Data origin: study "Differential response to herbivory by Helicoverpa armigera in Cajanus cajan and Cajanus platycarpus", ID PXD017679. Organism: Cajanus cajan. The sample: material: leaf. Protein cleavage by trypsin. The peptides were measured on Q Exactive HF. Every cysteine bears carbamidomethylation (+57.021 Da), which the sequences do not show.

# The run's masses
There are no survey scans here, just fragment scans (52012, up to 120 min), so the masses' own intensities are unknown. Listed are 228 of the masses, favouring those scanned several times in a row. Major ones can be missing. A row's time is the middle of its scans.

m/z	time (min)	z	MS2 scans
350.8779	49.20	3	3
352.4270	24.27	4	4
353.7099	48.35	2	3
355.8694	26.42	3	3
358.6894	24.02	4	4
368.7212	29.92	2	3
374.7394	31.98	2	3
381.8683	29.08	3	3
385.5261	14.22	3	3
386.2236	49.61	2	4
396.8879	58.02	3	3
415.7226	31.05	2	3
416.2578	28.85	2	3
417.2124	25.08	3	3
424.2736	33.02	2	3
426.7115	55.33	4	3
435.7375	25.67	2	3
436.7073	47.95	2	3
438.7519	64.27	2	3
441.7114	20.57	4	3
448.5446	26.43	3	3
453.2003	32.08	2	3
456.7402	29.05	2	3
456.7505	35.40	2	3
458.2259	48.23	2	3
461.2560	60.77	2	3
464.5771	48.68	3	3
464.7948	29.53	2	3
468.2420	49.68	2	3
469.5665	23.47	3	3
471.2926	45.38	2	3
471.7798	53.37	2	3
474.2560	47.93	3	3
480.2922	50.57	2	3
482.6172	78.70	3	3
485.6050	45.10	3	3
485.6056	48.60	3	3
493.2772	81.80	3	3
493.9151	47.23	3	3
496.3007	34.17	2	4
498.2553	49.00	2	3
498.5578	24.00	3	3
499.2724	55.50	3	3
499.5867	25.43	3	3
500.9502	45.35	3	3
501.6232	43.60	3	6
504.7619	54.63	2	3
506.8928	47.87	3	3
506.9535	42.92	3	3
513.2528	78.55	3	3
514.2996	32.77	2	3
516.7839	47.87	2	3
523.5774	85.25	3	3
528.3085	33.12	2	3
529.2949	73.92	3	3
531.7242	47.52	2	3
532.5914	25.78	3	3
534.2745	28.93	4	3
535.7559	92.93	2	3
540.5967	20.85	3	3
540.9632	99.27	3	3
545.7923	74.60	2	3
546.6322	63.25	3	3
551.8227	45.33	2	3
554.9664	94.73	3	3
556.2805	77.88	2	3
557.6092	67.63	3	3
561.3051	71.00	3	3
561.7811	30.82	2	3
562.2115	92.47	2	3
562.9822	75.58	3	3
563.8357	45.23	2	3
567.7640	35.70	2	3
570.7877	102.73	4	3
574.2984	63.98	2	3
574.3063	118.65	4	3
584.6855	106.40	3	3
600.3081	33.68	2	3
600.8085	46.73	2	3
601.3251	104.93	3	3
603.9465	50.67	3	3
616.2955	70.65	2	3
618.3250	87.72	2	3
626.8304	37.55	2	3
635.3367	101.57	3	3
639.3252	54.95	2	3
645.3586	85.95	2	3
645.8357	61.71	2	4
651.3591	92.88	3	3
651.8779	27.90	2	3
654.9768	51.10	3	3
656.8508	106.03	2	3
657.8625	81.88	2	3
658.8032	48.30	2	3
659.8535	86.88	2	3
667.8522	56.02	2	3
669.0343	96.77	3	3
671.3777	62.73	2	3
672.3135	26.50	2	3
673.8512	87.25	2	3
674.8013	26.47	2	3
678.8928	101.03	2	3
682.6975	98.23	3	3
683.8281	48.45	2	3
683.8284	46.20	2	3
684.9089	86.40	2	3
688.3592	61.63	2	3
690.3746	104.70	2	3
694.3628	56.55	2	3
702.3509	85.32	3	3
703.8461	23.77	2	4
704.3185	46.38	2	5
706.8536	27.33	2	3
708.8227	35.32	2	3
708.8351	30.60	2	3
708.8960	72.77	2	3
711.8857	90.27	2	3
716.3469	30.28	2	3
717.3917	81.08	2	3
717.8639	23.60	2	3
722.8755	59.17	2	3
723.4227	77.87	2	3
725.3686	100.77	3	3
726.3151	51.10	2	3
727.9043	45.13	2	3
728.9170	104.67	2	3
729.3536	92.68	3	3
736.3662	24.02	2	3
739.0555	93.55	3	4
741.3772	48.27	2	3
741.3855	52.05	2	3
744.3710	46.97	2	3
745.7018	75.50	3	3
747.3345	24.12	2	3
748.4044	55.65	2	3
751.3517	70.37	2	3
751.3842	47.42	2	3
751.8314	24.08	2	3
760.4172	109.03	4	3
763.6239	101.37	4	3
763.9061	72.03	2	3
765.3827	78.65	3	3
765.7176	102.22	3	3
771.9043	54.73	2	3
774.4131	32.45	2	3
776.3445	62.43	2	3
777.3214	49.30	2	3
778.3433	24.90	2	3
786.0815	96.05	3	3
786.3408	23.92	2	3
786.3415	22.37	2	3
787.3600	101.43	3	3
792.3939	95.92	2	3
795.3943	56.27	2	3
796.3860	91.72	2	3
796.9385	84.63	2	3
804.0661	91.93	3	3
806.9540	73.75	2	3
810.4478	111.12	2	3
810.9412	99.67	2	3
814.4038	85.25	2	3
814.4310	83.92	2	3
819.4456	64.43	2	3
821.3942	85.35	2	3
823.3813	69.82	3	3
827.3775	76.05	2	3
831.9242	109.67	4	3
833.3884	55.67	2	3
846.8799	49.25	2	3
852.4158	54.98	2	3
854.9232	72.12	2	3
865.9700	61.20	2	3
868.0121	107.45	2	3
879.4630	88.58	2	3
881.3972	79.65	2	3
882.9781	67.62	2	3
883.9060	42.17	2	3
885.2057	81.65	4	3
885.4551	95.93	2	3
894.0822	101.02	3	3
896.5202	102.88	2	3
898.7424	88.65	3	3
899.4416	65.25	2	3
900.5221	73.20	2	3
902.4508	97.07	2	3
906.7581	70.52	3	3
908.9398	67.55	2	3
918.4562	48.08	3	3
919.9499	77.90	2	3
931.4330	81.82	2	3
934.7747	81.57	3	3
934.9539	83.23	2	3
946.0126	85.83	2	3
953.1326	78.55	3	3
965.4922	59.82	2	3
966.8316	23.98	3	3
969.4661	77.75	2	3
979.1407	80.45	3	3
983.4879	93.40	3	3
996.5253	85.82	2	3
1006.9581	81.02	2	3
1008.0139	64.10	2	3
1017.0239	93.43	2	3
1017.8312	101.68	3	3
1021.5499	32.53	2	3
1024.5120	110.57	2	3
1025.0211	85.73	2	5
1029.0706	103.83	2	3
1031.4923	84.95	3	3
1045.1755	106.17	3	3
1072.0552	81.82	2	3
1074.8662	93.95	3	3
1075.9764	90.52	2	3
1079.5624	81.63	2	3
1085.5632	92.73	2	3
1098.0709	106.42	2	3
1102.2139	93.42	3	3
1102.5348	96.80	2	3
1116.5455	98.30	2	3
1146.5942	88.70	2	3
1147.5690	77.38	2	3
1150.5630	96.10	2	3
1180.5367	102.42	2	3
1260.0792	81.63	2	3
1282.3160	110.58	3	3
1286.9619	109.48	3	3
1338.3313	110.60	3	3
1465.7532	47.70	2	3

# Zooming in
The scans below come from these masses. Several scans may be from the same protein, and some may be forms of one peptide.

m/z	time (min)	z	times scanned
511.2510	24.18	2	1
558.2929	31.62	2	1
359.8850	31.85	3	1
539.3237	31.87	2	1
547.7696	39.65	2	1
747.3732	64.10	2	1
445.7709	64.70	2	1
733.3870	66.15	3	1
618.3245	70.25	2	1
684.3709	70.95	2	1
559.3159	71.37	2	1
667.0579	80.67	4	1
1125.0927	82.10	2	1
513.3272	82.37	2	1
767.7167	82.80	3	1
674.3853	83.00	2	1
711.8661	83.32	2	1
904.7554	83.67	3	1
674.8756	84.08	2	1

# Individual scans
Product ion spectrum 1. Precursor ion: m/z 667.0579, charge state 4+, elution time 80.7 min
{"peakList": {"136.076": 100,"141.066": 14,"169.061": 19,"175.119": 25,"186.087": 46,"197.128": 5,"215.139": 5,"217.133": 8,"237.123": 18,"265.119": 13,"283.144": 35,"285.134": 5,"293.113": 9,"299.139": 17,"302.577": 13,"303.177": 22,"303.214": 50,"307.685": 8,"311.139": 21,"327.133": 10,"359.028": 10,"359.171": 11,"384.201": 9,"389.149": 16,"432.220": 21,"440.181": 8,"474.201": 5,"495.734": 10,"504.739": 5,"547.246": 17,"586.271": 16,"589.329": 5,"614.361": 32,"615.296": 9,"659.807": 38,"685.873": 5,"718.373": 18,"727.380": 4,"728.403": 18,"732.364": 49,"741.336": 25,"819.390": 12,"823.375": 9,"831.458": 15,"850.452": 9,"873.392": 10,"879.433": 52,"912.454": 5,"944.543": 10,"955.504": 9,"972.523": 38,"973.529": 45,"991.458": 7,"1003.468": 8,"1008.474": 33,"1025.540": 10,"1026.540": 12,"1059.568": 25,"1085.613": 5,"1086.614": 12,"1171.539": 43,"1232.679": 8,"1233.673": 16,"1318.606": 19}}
Hits:
#1 IKEDEGFTTYYFYEFGKDEQR [very high]
Annotation: 136.076 -> imm(Y); 175.119 -> y(1)+; 265.119 -> y(4)-H2O++; 283.144 -> int YF-CO; 293.113 -> int YE; 299.139 -> int YY-CO; 303.177 -> y(2)+; 311.139 -> int YF; 327.133 -> int YY; 432.220 -> y(3)+; 440.181 -> int FYE; 474.201 -> int YYF; 495.734 -> y(8)-H2O++; 504.739 -> y(8)++; 547.246 -> y(4)+; 586.271 -> y(9)++; 615.296 -> b(5)+; 659.807 -> y(10)++; 732.364 -> y(6)+; 741.336 -> y(11)++; 819.390 -> b(7)+; 873.392 -> y(13)++; 879.433 -> y(7)+; 991.458 -> y(8)-NH3+; 1003.468 -> b(9)-H2O+; 1008.474 -> y(8)+; 1171.539 -> y(9)+; 1318.606 -> y(10)+

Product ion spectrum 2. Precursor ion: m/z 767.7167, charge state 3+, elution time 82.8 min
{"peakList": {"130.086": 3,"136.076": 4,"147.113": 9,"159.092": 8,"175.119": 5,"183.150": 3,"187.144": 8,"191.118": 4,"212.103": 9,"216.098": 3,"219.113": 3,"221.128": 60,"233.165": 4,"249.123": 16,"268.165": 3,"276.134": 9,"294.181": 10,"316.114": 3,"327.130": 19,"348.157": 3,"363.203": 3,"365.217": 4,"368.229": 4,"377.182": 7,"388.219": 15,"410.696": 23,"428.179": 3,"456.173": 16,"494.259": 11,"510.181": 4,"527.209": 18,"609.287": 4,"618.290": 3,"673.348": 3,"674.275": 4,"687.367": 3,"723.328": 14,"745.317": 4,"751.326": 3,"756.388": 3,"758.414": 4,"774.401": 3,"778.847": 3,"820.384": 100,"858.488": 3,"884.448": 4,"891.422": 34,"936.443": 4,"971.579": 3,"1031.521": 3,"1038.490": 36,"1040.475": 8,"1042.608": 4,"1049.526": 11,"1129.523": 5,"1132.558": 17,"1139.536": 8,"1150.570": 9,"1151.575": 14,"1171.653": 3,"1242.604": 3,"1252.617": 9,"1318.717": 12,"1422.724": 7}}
Hits:
#1 TFQSTADKGLTIFAPNDEAFK [very high]
Annotation: 130.086 -> y(1)-NH3+; 147.113 -> y(1)+; 191.118 -> int FA-CO; 212.103 -> int PN; 216.098 -> int QS; 219.113 -> int FA; 221.128 -> a(2)+; 249.123 -> b(2)+; 276.134 -> int FQ; 294.181 -> y(2)+; 316.114 -> int DEA; 327.130 -> int PND; 348.157 -> int EAF; 365.217 -> y(3)+; 377.182 -> b(3)+; 410.696 -> y(7)++; 456.173 -> int PNDE; 494.259 -> y(4)+; 527.209 -> int PNDEA; 609.287 -> y(5)+; 618.290 -> b(6)-H2O+; 674.275 -> int PNDEAF; 723.328 -> y(6)+; 751.326 -> b(7)+; 820.384 -> y(7)+; 891.422 -> y(8)+; 936.443 -> b(9)+; 1031.521 -> b(10)-H2O+; 1038.490 -> y(9)+; 1049.526 -> b(10)+; 1132.558 -> b(11)-H2O+; 1150.570 -> b(11)+; 1151.575 -> y(10)+; 1252.617 -> y(11)+; 1422.724 -> y(13)+

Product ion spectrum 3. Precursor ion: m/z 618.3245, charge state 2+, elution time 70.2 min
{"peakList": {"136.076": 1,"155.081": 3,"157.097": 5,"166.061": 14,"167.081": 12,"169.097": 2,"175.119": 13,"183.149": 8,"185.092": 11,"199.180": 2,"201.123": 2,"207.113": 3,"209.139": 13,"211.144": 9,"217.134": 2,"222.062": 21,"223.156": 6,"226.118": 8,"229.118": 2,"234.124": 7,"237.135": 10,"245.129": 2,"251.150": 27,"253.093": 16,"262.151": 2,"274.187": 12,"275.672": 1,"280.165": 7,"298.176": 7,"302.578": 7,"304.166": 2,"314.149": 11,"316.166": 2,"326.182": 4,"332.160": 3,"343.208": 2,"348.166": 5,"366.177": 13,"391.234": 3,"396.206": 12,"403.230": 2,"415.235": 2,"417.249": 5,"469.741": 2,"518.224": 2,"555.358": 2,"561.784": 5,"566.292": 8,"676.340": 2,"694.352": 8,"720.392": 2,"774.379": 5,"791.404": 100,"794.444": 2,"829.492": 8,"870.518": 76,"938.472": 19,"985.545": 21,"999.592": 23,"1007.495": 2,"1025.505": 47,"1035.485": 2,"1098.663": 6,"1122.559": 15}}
Hits:
#1 LPSFPQYEVR [very high]
Annotation: 136.076 -> imm(Y); 157.097 -> int PS-CO; 167.081 -> int PS-H2O; 175.119 -> y(1)+; 183.149 -> a(2)+; 185.092 -> int PS; 201.123 -> int EV-CO; 211.144 -> b(2)+; 217.134 -> int FP-CO; 226.118 -> int PQ; 229.118 -> int EV; 245.129 -> int FP; 274.187 -> y(2)+; 280.165 -> b(3)-H2O+; 298.176 -> b(3)+; 314.149 -> int PSF-H2O; 332.160 -> int PSF; 396.206 -> y(6)++; 403.230 -> y(3)+; 469.741 -> y(7)++; 518.224 -> int PQYE; 561.784 -> y(9)++; 566.292 -> y(4)+; 676.340 -> y(5)-H2O+; 694.352 -> y(5)+; 774.379 -> y(6)-NH3+; 791.404 -> y(6)+; 938.472 -> y(7)+; 1007.495 -> y(8)-H2O+; 1025.505 -> y(8)+; 1122.559 -> y(9)+

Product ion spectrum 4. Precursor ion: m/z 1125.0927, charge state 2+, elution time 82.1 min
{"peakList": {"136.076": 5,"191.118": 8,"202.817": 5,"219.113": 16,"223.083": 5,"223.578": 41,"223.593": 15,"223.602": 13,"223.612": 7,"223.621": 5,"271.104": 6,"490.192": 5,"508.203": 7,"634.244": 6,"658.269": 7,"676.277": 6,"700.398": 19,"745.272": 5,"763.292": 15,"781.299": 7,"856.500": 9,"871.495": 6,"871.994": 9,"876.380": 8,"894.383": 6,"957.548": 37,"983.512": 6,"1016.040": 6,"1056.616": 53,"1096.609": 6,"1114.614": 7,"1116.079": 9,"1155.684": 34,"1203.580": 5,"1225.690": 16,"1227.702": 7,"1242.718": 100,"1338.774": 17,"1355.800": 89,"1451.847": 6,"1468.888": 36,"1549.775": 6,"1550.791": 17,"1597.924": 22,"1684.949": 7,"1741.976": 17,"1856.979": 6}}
Hits:
#1 FASSDGSEILSVVTRPTNQLK [very high]
Annotation: 191.118 -> a(2)+; 219.113 -> b(2)+; 490.192 -> b(5)-H2O+; 508.203 -> b(5)+; 634.244 -> b(7)-H2O+; 700.398 -> y(6)+; 763.292 -> b(8)-H2O+; 781.299 -> b(8)+; 856.500 -> y(7)+; 871.495 -> y(16)++; 871.994 -> y(16)++ isotope; 876.380 -> b(9)-H2O+; 894.383 -> b(9)+; 957.548 -> y(8)+; 1016.040 -> y(19)++; 1056.616 -> y(9)+; 1116.079 -> p-H2O++; 1155.684 -> y(10)+; 1225.690 -> y(11)-NH3+; 1242.718 -> y(11)+; 1338.774 -> y(12)-NH3+; 1355.800 -> y(12)+; 1451.847 -> y(13)-NH3+; 1468.888 -> y(13)+; 1549.775 -> b(15)+; 1597.924 -> y(14)+; 1684.949 -> y(15)+; 1741.976 -> y(16)+

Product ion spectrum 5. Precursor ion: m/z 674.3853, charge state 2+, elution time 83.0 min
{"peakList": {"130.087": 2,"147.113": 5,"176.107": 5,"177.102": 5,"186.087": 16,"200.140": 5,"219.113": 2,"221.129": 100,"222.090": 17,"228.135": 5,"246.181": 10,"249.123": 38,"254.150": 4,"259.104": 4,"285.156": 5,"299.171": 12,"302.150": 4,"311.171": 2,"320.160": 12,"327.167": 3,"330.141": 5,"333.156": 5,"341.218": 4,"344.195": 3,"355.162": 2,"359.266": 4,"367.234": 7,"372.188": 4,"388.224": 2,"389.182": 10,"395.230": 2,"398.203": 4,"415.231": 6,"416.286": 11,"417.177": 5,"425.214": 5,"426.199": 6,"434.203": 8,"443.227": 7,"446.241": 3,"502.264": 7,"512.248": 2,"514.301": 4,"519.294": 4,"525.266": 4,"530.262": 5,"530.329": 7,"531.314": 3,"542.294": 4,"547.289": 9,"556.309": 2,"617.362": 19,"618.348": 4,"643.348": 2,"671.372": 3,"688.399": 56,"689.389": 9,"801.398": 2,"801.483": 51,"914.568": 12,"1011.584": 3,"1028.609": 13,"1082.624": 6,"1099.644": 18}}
Hits:
#1 TFANLIASNGLVK [very high]
Annotation: 130.087 -> y(1)-NH3+; 147.113 -> y(1)+; 186.087 -> int AN; 200.140 -> int NL-CO; 219.113 -> int FA; 221.129 -> a(2)+; 228.135 -> int NL; 246.181 -> y(2)+; 249.123 -> b(2)+; 259.104 -> int SNG; 285.156 -> int NGL; 299.171 -> int ANL; 302.150 -> b(3)-H2O+; 320.160 -> b(3)+; 330.141 -> int ASNG; 333.156 -> int FAN; 341.218 -> int NLI; 359.266 -> y(3)+; 372.188 -> int SNGL; 416.286 -> y(4)+; 417.177 -> b(4)-NH3+; 434.203 -> b(4)+; 446.241 -> int FANL; 519.294 -> a(5)+; 530.262 -> b(5)-NH3+; 530.329 -> y(5)+; 547.289 -> b(5)+; 617.362 -> y(6)+; 643.348 -> b(6)-NH3+; 671.372 -> y(7)-NH3+; 688.399 -> y(7)+; 801.483 -> y(8)+; 914.568 -> y(9)+; 1011.584 -> y(10)-NH3+; 1028.609 -> y(10)+; 1082.624 -> y(11)-NH3+; 1099.644 -> y(11)+

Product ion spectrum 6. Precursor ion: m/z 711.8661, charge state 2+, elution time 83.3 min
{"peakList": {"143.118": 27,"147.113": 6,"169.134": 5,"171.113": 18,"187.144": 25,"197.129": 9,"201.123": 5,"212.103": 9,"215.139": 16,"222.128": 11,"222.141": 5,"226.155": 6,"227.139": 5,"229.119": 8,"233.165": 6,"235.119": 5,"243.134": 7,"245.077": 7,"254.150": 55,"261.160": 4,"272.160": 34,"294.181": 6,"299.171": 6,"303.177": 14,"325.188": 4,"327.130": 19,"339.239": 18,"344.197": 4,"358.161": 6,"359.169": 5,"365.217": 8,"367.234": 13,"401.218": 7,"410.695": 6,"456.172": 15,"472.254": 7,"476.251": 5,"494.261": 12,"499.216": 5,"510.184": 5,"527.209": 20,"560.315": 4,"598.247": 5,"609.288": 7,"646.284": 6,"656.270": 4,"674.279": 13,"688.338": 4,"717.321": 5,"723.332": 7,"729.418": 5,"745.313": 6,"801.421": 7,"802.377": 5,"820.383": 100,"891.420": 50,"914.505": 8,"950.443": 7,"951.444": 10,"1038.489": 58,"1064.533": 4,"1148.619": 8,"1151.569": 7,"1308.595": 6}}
Compared with scan 2, the neutral mass is about 878.41 Da lighter. Shared peaks include that scan's y(4)+, y(5)+, y(6)+, y(7)+, y(7)++, y(8)+, y(9)+ and y(10)+. Moved by the same mass: that scan's b(10)+ to 171.113 (b(2)+ here), b(11)+ to 272.160 (b(3)+ here).
Hits:
#1 GLTIFAPNDEAFK [very high]
Annotation: 143.118 -> a(2)+; 147.113 -> y(1)+; 171.113 -> b(2)+; 187.144 -> int LT-CO; 197.129 -> int LT-H2O; 212.103 -> int PN; 215.139 -> int LT; 233.165 -> int IF-CO; 245.077 -> int DE; 254.150 -> b(3)-H2O+; 261.160 -> int IF; 272.160 -> b(3)+; 294.181 -> y(2)+; 327.130 -> int PND; 365.217 -> y(3)+; 367.234 -> b(4)-H2O+; 410.695 -> y(7)++; 456.172 -> int PNDE; 476.251 -> y(4)-H2O+; 494.261 -> y(4)+; 527.209 -> int PNDEA; 609.288 -> y(5)+; 674.279 -> int PNDEAF; 723.332 -> y(6)+; 802.377 -> y(7)-H2O+; 820.383 -> y(7)+; 891.420 -> y(8)+; 1038.489 -> y(9)+; 1151.569 -> y(10)+

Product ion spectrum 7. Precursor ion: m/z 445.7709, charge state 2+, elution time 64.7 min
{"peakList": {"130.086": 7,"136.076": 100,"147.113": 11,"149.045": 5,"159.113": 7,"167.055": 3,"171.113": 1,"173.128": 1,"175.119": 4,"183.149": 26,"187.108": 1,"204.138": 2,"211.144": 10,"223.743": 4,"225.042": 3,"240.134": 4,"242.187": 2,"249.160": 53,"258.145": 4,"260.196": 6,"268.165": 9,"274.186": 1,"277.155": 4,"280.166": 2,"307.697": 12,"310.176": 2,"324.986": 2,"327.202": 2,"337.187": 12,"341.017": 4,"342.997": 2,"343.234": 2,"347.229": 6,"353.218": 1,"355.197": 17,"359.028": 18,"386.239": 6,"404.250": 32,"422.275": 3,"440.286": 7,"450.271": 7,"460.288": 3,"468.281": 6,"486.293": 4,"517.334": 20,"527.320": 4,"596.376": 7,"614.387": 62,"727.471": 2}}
Hits:
#1 YLPIGSLK [very high]
Annotation: 130.086 -> y(1)-NH3+; 136.076 -> imm(Y); 147.113 -> y(1)+; 171.113 -> int IG; 183.149 -> int LP-CO; 211.144 -> int LP; 240.134 -> int IGS-H2O; 242.187 -> y(2)-H2O+; 249.160 -> a(2)+; 258.145 -> int IGS; 260.196 -> y(2)+; 268.165 -> int PIG; 277.155 -> b(2)+; 307.697 -> y(6)++; 347.229 -> y(3)+; 355.197 -> int PIGS; 386.239 -> y(4)-H2O+; 404.250 -> y(4)+; 468.281 -> int PIGSL; 517.334 -> y(5)+; 596.376 -> y(6)-H2O+; 614.387 -> y(6)+; 727.471 -> y(7)+

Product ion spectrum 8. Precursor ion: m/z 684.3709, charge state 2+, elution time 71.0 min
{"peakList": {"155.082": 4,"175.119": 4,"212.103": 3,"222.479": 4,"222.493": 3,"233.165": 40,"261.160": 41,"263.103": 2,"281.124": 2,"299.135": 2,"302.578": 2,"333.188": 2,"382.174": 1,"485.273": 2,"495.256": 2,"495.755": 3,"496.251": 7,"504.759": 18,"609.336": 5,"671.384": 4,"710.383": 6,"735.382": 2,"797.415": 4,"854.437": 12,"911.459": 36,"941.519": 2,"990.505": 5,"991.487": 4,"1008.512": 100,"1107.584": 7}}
Hits:
#1 IFVPGGSTLYSAR [very high]
Annotation: 155.082 -> int PG; 175.119 -> y(1)+; 212.103 -> int PGG; 233.165 -> a(2)+; 261.160 -> b(2)+; 299.135 -> int PGGS; 333.188 -> y(3)+; 495.755 -> y(10)-H2O++; 496.251 -> y(4)+; 504.759 -> y(10)++; 609.336 -> y(5)+; 710.383 -> y(6)+; 797.415 -> y(7)+; 854.437 -> y(8)+; 911.459 -> y(9)+; 990.505 -> y(10)-H2O+; 991.487 -> y(10)-NH3+; 1008.512 -> y(10)+; 1107.584 -> y(11)+

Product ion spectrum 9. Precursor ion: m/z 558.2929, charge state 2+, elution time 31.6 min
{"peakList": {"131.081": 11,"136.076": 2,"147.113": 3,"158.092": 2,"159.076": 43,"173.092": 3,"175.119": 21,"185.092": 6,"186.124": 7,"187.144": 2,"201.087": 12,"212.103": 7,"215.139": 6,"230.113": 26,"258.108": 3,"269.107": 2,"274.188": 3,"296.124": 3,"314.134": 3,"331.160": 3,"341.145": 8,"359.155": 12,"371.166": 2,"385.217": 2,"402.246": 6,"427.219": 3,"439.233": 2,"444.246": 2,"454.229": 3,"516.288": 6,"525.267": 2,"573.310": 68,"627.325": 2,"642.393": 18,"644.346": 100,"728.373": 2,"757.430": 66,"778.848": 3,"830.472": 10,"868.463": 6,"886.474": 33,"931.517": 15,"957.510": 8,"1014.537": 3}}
Hits:
#1 TGAELAGNQVR [very high]
Annotation: 131.081 -> a(2)+; 158.092 -> y(1)-NH3+; 159.076 -> b(2)+; 173.092 -> int AE-CO; 175.119 -> y(1)+; 201.087 -> int AE; 212.103 -> b(3)-H2O+; 230.113 -> b(3)+; 258.108 -> int GAE; 274.188 -> y(2)+; 331.160 -> a(4)+; 341.145 -> b(4)-H2O+; 359.155 -> b(4)+; 371.166 -> int AGNQ; 385.217 -> y(3)-NH3+; 402.246 -> y(3)+; 454.229 -> b(5)-H2O+; 516.288 -> y(4)+; 525.267 -> b(6)-H2O+; 573.310 -> y(5)+; 627.325 -> y(6)-NH3+; 644.346 -> y(6)+; 757.430 -> y(7)+; 868.463 -> y(8)-H2O+; 886.474 -> y(8)+; 957.510 -> y(9)+; 1014.537 -> y(10)+

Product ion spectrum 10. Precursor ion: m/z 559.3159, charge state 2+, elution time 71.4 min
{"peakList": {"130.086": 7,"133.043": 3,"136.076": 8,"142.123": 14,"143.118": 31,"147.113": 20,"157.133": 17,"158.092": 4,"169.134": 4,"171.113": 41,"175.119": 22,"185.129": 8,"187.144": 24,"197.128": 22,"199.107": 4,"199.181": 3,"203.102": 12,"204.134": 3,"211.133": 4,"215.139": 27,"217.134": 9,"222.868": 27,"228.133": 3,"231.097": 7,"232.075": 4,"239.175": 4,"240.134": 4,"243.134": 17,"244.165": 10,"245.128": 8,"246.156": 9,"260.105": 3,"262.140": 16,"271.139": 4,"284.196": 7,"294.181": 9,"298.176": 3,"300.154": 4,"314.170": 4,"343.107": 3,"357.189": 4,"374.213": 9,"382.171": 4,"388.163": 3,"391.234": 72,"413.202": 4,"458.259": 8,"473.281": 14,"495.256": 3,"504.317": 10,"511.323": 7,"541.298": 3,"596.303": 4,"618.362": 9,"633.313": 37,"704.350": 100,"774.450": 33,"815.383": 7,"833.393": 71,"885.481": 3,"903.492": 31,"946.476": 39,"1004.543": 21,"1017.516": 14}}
Hits:
#1 ITEGVNLPFK [very high]
Annotation: 130.086 -> y(1)-NH3+; 147.113 -> y(1)+; 187.144 -> a(2)+; 197.128 -> b(2)-H2O+; 215.139 -> b(2)+; 271.139 -> int GVN; 294.181 -> y(2)+; 391.234 -> y(3)+; 504.317 -> y(4)+; 596.303 -> b(6)-H2O+; 618.362 -> y(5)+; 774.450 -> y(7)+; 885.481 -> y(8)-H2O+; 903.492 -> y(8)+; 1004.543 -> y(9)+
Probably co-isolated: VALEACVQAR [z=2] - 171.113 -> b(2)+; 175.119 -> y(1)+; 246.156 -> y(2)+; 284.196 -> b(3)+; 374.213 -> y(3)+; 473.281 -> y(4)+; 633.313 -> y(5)+; 704.350 -> y(6)+; 833.393 -> y(7)+; 946.476 -> y(8)+; 1017.516 -> y(9)+

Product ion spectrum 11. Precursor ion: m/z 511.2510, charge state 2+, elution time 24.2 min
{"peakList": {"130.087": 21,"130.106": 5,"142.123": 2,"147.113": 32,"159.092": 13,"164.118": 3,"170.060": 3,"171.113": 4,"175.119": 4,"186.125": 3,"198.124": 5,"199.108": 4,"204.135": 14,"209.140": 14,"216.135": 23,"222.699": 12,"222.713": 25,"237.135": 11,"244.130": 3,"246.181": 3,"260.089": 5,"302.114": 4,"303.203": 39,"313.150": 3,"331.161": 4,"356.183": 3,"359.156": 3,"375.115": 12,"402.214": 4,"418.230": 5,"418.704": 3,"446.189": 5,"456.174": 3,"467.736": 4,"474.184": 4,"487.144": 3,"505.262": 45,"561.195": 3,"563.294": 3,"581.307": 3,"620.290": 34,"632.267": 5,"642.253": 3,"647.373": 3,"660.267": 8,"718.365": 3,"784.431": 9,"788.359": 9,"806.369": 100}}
Hits:
#1 SKWDSDGVK [very high]
Annotation: 130.087 -> y(1)-NH3+; 147.113 -> y(1)+; 159.092 -> imm(W); 198.124 -> b(2)-H2O+; 199.108 -> b(2)-NH3+; 216.135 -> b(2)+; 244.130 -> y(5)-H2O++; 246.181 -> y(2)+; 260.089 -> int SDG; 302.114 -> int WD; 303.203 -> y(3)+; 359.156 -> int SDGV; 375.115 -> int DSDG; 402.214 -> b(3)+; 418.230 -> y(4)+; 467.736 -> y(8)++; 505.262 -> y(5)+; 620.290 -> y(6)+; 788.359 -> y(7)-H2O+; 806.369 -> y(7)+

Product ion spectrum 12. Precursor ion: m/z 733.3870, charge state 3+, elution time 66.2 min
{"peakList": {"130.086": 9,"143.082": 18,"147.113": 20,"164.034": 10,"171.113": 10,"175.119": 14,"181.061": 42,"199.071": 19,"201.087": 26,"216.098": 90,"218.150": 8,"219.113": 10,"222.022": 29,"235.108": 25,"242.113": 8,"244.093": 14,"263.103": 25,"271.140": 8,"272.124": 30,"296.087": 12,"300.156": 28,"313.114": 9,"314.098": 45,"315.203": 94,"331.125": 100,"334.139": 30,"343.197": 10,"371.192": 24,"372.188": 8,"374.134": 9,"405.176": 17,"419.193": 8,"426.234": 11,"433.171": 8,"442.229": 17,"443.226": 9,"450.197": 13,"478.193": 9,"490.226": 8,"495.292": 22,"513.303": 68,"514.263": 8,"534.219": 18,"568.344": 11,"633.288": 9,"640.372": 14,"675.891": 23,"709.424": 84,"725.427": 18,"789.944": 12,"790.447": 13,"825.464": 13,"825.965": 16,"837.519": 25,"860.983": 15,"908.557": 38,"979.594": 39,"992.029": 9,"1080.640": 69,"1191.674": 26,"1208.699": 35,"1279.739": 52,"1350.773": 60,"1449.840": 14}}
Hits: no confident match

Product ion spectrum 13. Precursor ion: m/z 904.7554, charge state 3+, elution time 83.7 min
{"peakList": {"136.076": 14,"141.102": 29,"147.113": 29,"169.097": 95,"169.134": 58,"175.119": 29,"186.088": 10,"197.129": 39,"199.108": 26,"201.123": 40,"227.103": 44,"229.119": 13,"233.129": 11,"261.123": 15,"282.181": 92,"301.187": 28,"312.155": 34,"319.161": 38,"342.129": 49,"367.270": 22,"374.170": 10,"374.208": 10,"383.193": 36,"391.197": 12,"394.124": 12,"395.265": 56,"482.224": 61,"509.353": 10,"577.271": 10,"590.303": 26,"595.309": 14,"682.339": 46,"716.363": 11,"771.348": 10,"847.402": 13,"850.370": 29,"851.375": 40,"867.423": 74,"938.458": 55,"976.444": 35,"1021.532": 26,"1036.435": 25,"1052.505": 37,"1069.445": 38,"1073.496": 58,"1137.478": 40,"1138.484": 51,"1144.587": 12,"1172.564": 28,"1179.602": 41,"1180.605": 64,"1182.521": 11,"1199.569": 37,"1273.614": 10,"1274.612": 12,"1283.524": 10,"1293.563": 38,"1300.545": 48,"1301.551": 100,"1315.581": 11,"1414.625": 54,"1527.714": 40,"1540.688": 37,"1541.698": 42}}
Hits:
#1 VPPEFKDVMEPEDFNAGQSLYGDK [high]
Annotation: 136.076 -> imm(Y); 147.113 -> y(1)+; 169.134 -> a(2)+; 197.129 -> b(2)+; 319.161 -> y(3)+; 342.129 -> int PED; 374.170 -> int PEF; 391.197 -> int FKD; 482.224 -> y(4)+; 595.309 -> y(5)+; 682.339 -> y(6)+; 716.363 -> int PEFKDV; 867.423 -> y(8)+; 938.458 -> y(9)+; 1052.505 -> y(10)+; 1172.564 -> b(10)+; 1199.569 -> y(11)+; 1540.688 -> y(14)+; 1541.698 -> y(14)+ isotope

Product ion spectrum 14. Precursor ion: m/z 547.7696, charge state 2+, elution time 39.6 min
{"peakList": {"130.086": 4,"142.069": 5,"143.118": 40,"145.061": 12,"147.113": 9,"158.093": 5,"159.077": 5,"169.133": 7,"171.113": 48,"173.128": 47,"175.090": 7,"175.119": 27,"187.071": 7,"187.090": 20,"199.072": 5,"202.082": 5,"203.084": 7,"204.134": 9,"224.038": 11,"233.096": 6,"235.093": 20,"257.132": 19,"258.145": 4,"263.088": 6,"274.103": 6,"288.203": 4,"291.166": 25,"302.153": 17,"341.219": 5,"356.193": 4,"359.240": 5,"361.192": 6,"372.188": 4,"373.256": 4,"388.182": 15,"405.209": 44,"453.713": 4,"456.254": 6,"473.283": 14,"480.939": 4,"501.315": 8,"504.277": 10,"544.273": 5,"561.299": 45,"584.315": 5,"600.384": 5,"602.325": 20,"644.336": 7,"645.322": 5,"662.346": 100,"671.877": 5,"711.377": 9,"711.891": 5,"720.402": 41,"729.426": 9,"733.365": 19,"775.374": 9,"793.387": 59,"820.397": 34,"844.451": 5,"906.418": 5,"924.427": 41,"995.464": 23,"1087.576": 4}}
Hits:
#1 VAMMTGVNSGK [very high]
Annotation: 130.086 -> y(1)-NH3+; 143.118 -> a(2)+; 145.061 -> int SG; 147.113 -> y(1)+; 159.077 -> int TG; 171.113 -> b(2)+; 175.090 -> int AM-CO; 202.082 -> int NS; 203.084 -> int AM; 204.134 -> y(2)+; 233.096 -> int MT; 235.093 -> int MM-CO; 258.145 -> int TGV; 263.088 -> int MM; 291.166 -> y(3)+; 302.153 -> b(3)+; 372.188 -> int TGVN; 388.182 -> y(4)-NH3+; 405.209 -> y(4)+; 453.713 -> y(9)-H2O++; 504.277 -> y(5)+; 544.273 -> y(6)-NH3+; 561.299 -> y(6)+; 644.336 -> y(7)-H2O+; 645.322 -> y(7)-NH3+; 662.346 -> y(7)+; 775.374 -> y(8)-H2O+; 793.387 -> y(8)+; 906.418 -> y(9)-H2O+; 924.427 -> y(9)+; 995.464 -> y(10)+

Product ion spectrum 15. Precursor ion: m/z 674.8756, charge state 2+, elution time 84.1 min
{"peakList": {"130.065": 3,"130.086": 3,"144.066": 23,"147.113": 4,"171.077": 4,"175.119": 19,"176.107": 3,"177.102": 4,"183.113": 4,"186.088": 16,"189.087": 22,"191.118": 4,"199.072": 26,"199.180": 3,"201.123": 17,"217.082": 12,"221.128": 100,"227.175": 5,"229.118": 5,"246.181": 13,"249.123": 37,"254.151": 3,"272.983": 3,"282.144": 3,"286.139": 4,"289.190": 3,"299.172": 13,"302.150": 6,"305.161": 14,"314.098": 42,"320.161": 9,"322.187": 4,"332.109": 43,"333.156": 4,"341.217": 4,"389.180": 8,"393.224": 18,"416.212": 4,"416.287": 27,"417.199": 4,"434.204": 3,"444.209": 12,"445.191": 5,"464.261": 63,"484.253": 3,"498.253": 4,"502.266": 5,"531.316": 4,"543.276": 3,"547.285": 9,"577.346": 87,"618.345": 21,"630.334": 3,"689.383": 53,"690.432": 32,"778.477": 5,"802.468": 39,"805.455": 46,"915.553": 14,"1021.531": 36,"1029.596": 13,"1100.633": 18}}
Compared with scan 5, the neutral mass is about 0.98 Da heavier. The peaks in common include that scan's b(2)+, b(3)+, b(4)+, b(5)+, y(1)+, y(2)+ and y(4)+. Moved by the same mass: that scan's y(5)+ to 531.316, y(6)+ to 618.345, y(7)+ to 689.383, y(8)+ to 802.468, y(9)+ to 915.553.
Hits:
#1 TFANLIASN[Deamidated]GLVK [very high]
Annotation: 130.086 -> y(1)-NH3+; 147.113 -> y(1)+; 221.128 -> a(2)+; 246.181 -> y(2)+; 249.123 -> b(2)+; 286.139 -> int N[Deamidated]GL; 299.172 -> int ANL; 302.150 -> b(3)-H2O+; 320.161 -> b(3)+; 333.156 -> int FAN; 341.217 -> int NLI; 393.224 -> y(8)-NH3++; 416.287 -> y(4)+; 434.204 -> b(4)+; 531.316 -> y(5)+; 547.285 -> b(5)+; 618.345 -> y(6)+; 689.383 -> y(7)+; 802.468 -> y(8)+; 915.553 -> y(9)+; 1029.596 -> y(10)+; 1100.633 -> y(11)+

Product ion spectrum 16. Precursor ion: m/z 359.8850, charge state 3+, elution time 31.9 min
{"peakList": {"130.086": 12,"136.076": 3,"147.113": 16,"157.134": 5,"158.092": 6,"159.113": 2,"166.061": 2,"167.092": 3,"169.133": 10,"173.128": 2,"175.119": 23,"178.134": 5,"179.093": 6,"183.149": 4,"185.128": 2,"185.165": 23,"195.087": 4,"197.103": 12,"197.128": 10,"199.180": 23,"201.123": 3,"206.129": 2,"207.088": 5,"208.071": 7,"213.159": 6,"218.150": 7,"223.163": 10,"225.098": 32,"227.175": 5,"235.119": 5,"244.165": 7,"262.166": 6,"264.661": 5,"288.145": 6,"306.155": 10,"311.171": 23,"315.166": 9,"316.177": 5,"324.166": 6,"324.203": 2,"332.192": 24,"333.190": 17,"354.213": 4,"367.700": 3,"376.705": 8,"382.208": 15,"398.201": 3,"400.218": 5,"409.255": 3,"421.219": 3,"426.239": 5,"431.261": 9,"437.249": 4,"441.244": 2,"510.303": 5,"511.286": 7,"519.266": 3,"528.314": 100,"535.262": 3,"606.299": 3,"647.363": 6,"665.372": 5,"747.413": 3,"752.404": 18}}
Hits:
#1 ILVSHPVNAK [very high]
Annotation: 130.086 -> y(1)-NH3+; 147.113 -> y(1)+; 169.133 -> int PV-CO; 185.165 -> int LV-CO; 197.103 -> int SH-CO; 197.128 -> int PV; 199.180 -> a(2)+; 201.123 -> y(2)-NH3+; 207.088 -> int SH-H2O; 213.159 -> int LV; 218.150 -> y(2)+; 225.098 -> int SH; 227.175 -> b(2)+; 235.119 -> int HP; 264.661 -> y(5)++; 306.155 -> int VSH-H2O; 311.171 -> int PVN; 315.166 -> y(3)-NH3+; 324.166 -> int VSH; 332.192 -> y(3)+; 333.190 -> y(6)++; 354.213 -> p-NH3+++; 367.700 -> y(7)-H2O++; 376.705 -> y(7)++; 382.208 -> int PVNA; 421.219 -> int VSHP; 426.239 -> y(8)++; 431.261 -> y(4)+; 437.249 -> int LVSH; 511.286 -> y(5)-NH3+; 528.314 -> y(5)+; 665.372 -> y(6)+; 752.404 -> y(7)+

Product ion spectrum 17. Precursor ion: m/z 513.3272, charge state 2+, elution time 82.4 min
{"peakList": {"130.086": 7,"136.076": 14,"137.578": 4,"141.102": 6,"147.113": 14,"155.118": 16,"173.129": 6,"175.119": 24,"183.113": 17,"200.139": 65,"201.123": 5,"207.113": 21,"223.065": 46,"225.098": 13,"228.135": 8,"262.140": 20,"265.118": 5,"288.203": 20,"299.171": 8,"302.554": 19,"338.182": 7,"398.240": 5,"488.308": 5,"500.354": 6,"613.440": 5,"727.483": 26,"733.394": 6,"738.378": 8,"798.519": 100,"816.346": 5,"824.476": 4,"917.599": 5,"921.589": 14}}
Hits:
#1 NIANIVLLR [very high]
Annotation: 175.119 -> y(1)+; 200.139 -> a(2)+; 228.135 -> b(2)+; 288.203 -> y(2)+; 299.171 -> b(3)+; 398.240 -> int ANIV; 500.354 -> y(4)+; 613.440 -> y(5)+; 727.483 -> y(6)+; 798.519 -> y(7)+

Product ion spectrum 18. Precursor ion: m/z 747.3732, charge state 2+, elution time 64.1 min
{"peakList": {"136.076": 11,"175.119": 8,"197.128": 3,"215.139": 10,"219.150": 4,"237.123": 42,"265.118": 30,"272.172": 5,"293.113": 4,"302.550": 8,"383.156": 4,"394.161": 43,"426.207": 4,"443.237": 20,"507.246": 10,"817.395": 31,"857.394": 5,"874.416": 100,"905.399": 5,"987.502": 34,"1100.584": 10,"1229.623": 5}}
Hits:
#1 TYELIGPNYPGNR [very high]
Annotation: 136.076 -> imm(Y); 175.119 -> y(1)+; 237.123 -> a(2)+; 265.118 -> b(2)+; 293.113 -> int YE; 394.161 -> b(3)+; 426.207 -> y(4)-NH3+; 443.237 -> y(4)+; 507.246 -> b(4)+; 817.395 -> y(7)+; 857.394 -> y(8)-NH3+; 874.416 -> y(8)+; 987.502 -> y(9)+; 1100.584 -> y(10)+; 1229.623 -> y(11)+

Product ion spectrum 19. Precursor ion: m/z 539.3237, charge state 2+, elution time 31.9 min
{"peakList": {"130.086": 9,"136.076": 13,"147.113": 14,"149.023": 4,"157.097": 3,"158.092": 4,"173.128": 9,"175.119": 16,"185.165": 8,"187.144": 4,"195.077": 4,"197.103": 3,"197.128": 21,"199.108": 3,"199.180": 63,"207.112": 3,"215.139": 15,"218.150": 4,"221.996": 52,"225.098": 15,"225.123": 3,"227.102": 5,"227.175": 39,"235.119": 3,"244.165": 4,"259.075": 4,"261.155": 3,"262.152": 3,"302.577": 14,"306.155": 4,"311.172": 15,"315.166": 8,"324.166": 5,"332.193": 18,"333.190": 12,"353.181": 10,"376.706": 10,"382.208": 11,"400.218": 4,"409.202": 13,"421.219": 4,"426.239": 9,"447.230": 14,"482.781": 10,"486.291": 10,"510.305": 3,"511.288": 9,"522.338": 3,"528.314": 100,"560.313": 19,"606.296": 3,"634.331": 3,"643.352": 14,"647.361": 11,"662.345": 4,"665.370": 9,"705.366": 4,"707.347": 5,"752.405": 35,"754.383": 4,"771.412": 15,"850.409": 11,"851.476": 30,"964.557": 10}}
Same neutral mass as scan 16, in a different charge state and at about the same time. The peaks in common include scan 16's y(2)+, y(3)+, y(5)+, y(6)+, y(6)++, y(7)+, y(7)++ and y(8)++.
Hits:
#1 ILVSHPVNAK [very high]
Annotation: 130.086 -> y(1)-NH3+; 147.113 -> y(1)+; 197.103 -> int SH-CO; 197.128 -> int PV; 199.180 -> a(2)+; 218.150 -> y(2)+; 225.098 -> int SH; 227.175 -> b(2)+; 235.119 -> int HP; 306.155 -> int VSH-H2O; 311.172 -> int PVN; 315.166 -> y(3)-NH3+; 324.166 -> int VSH; 332.193 -> y(3)+; 333.190 -> y(6)++; 376.706 -> y(7)++; 382.208 -> int PVNA; 421.219 -> int VSHP; 426.239 -> y(8)++; 482.781 -> y(9)++; 511.288 -> y(5)-NH3+; 528.314 -> y(5)+; 665.370 -> y(6)+; 752.405 -> y(7)+; 851.476 -> y(8)+; 964.557 -> y(9)+

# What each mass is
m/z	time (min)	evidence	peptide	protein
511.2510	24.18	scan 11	SKWDSDGVK	PsbP C-terminal domain-containing protein (A0A151U524)
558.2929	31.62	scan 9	TGAELAGNQVR	Metal-nicotianamine transporter YSL6 (A0A151REU1)
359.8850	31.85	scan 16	ILVSHPVNAK	2,3-bisphosphoglycerate-independent phosphoglycerate mutase 1 (A0A151UAZ4)
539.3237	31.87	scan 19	ILVSHPVNAK	2,3-bisphosphoglycerate-independent phosphoglycerate mutase 1 (A0A151UAZ4)
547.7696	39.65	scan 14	VAMMTGVNSGK	PsbP C-terminal domain-containing protein (A0A151U524)
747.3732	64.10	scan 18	TYELIGPNYPGNR	Metal-nicotianamine transporter YSL6 (A0A151REU1)
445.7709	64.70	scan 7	YLPIGSLK	Fasciclin-like arabinogalactan protein 10 (A0A151TB66)
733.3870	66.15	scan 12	unknown	-
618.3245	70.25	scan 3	LPSFPQYEVR	2,3-bisphosphoglycerate-independent phosphoglycerate mutase 1 (A0A151UAZ4)
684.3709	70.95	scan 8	IFVPGGSTLYSAR	PsbP C-terminal domain-containing protein (A0A151U524)
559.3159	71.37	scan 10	ITEGVNLPFK	AP-2 complex subunit mu (A0A151TJ41)
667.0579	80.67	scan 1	IKEDEGFTTYYFYEFGKDEQR	PsbP C-terminal domain-containing protein (A0A151U524)
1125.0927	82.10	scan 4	FASSDGSEILSVVTRPTNQLK	PsbP C-terminal domain-containing protein (A0A151U524)
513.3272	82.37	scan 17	NIANIVLLR	2,3-bisphosphoglycerate-independent phosphoglycerate mutase 1 (A0A151UAZ4)
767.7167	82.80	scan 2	TFQSTADKGLTIFAPNDEAFK	Fasciclin-like arabinogalactan protein 10 (A0A151TB66)
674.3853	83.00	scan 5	TFANLIASNGLVK	Fasciclin-like arabinogalactan protein 10 (A0A151TB66)
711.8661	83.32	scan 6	GLTIFAPNDEAFK	Fasciclin-like arabinogalactan protein 10 (A0A151TB66)
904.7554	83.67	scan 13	VPPEFKDVMEPEDFNAGQSLYGDK	PsbP C-terminal domain-containing protein (A0A151U524)
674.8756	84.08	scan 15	TFANLIASN[Deamidated]GLVK	Fasciclin-like arabinogalactan protein 10 (A0A151TB66)

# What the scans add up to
- Scans 1, 4, 8, 11, 13 and 14: 6 peptides of PsbP C-terminal domain-containing protein (KK1_007073, A0A151U524). These scans cover residues 91-114, 124-144, 165-177, 181-212 and 223-231 of its 242 residues.
- Scans 2, 5, 6, 7 and 15: 4 peptides of Fasciclin-like arabinogalactan protein 10 (KK1_018867, A0A151TB66). These scans cover residues 199-232 and 259-266 of its 419 residues.
- Scans 3, 16, 17 and 19: 3 peptides of 2,3-bisphosphoglycerate-independent phosphoglycerate mutase 1 (KK1_020741, A0A151UAZ4). These scans cover residues 141-150, 213-222 and 229-237 of its 496 residues.
- Scans 9 and 18: 2 peptides of Metal-nicotianamine transporter YSL6 (KK1_037718, A0A151REU1). These scans cover residues 129-141 and 200-210 of its 756 residues.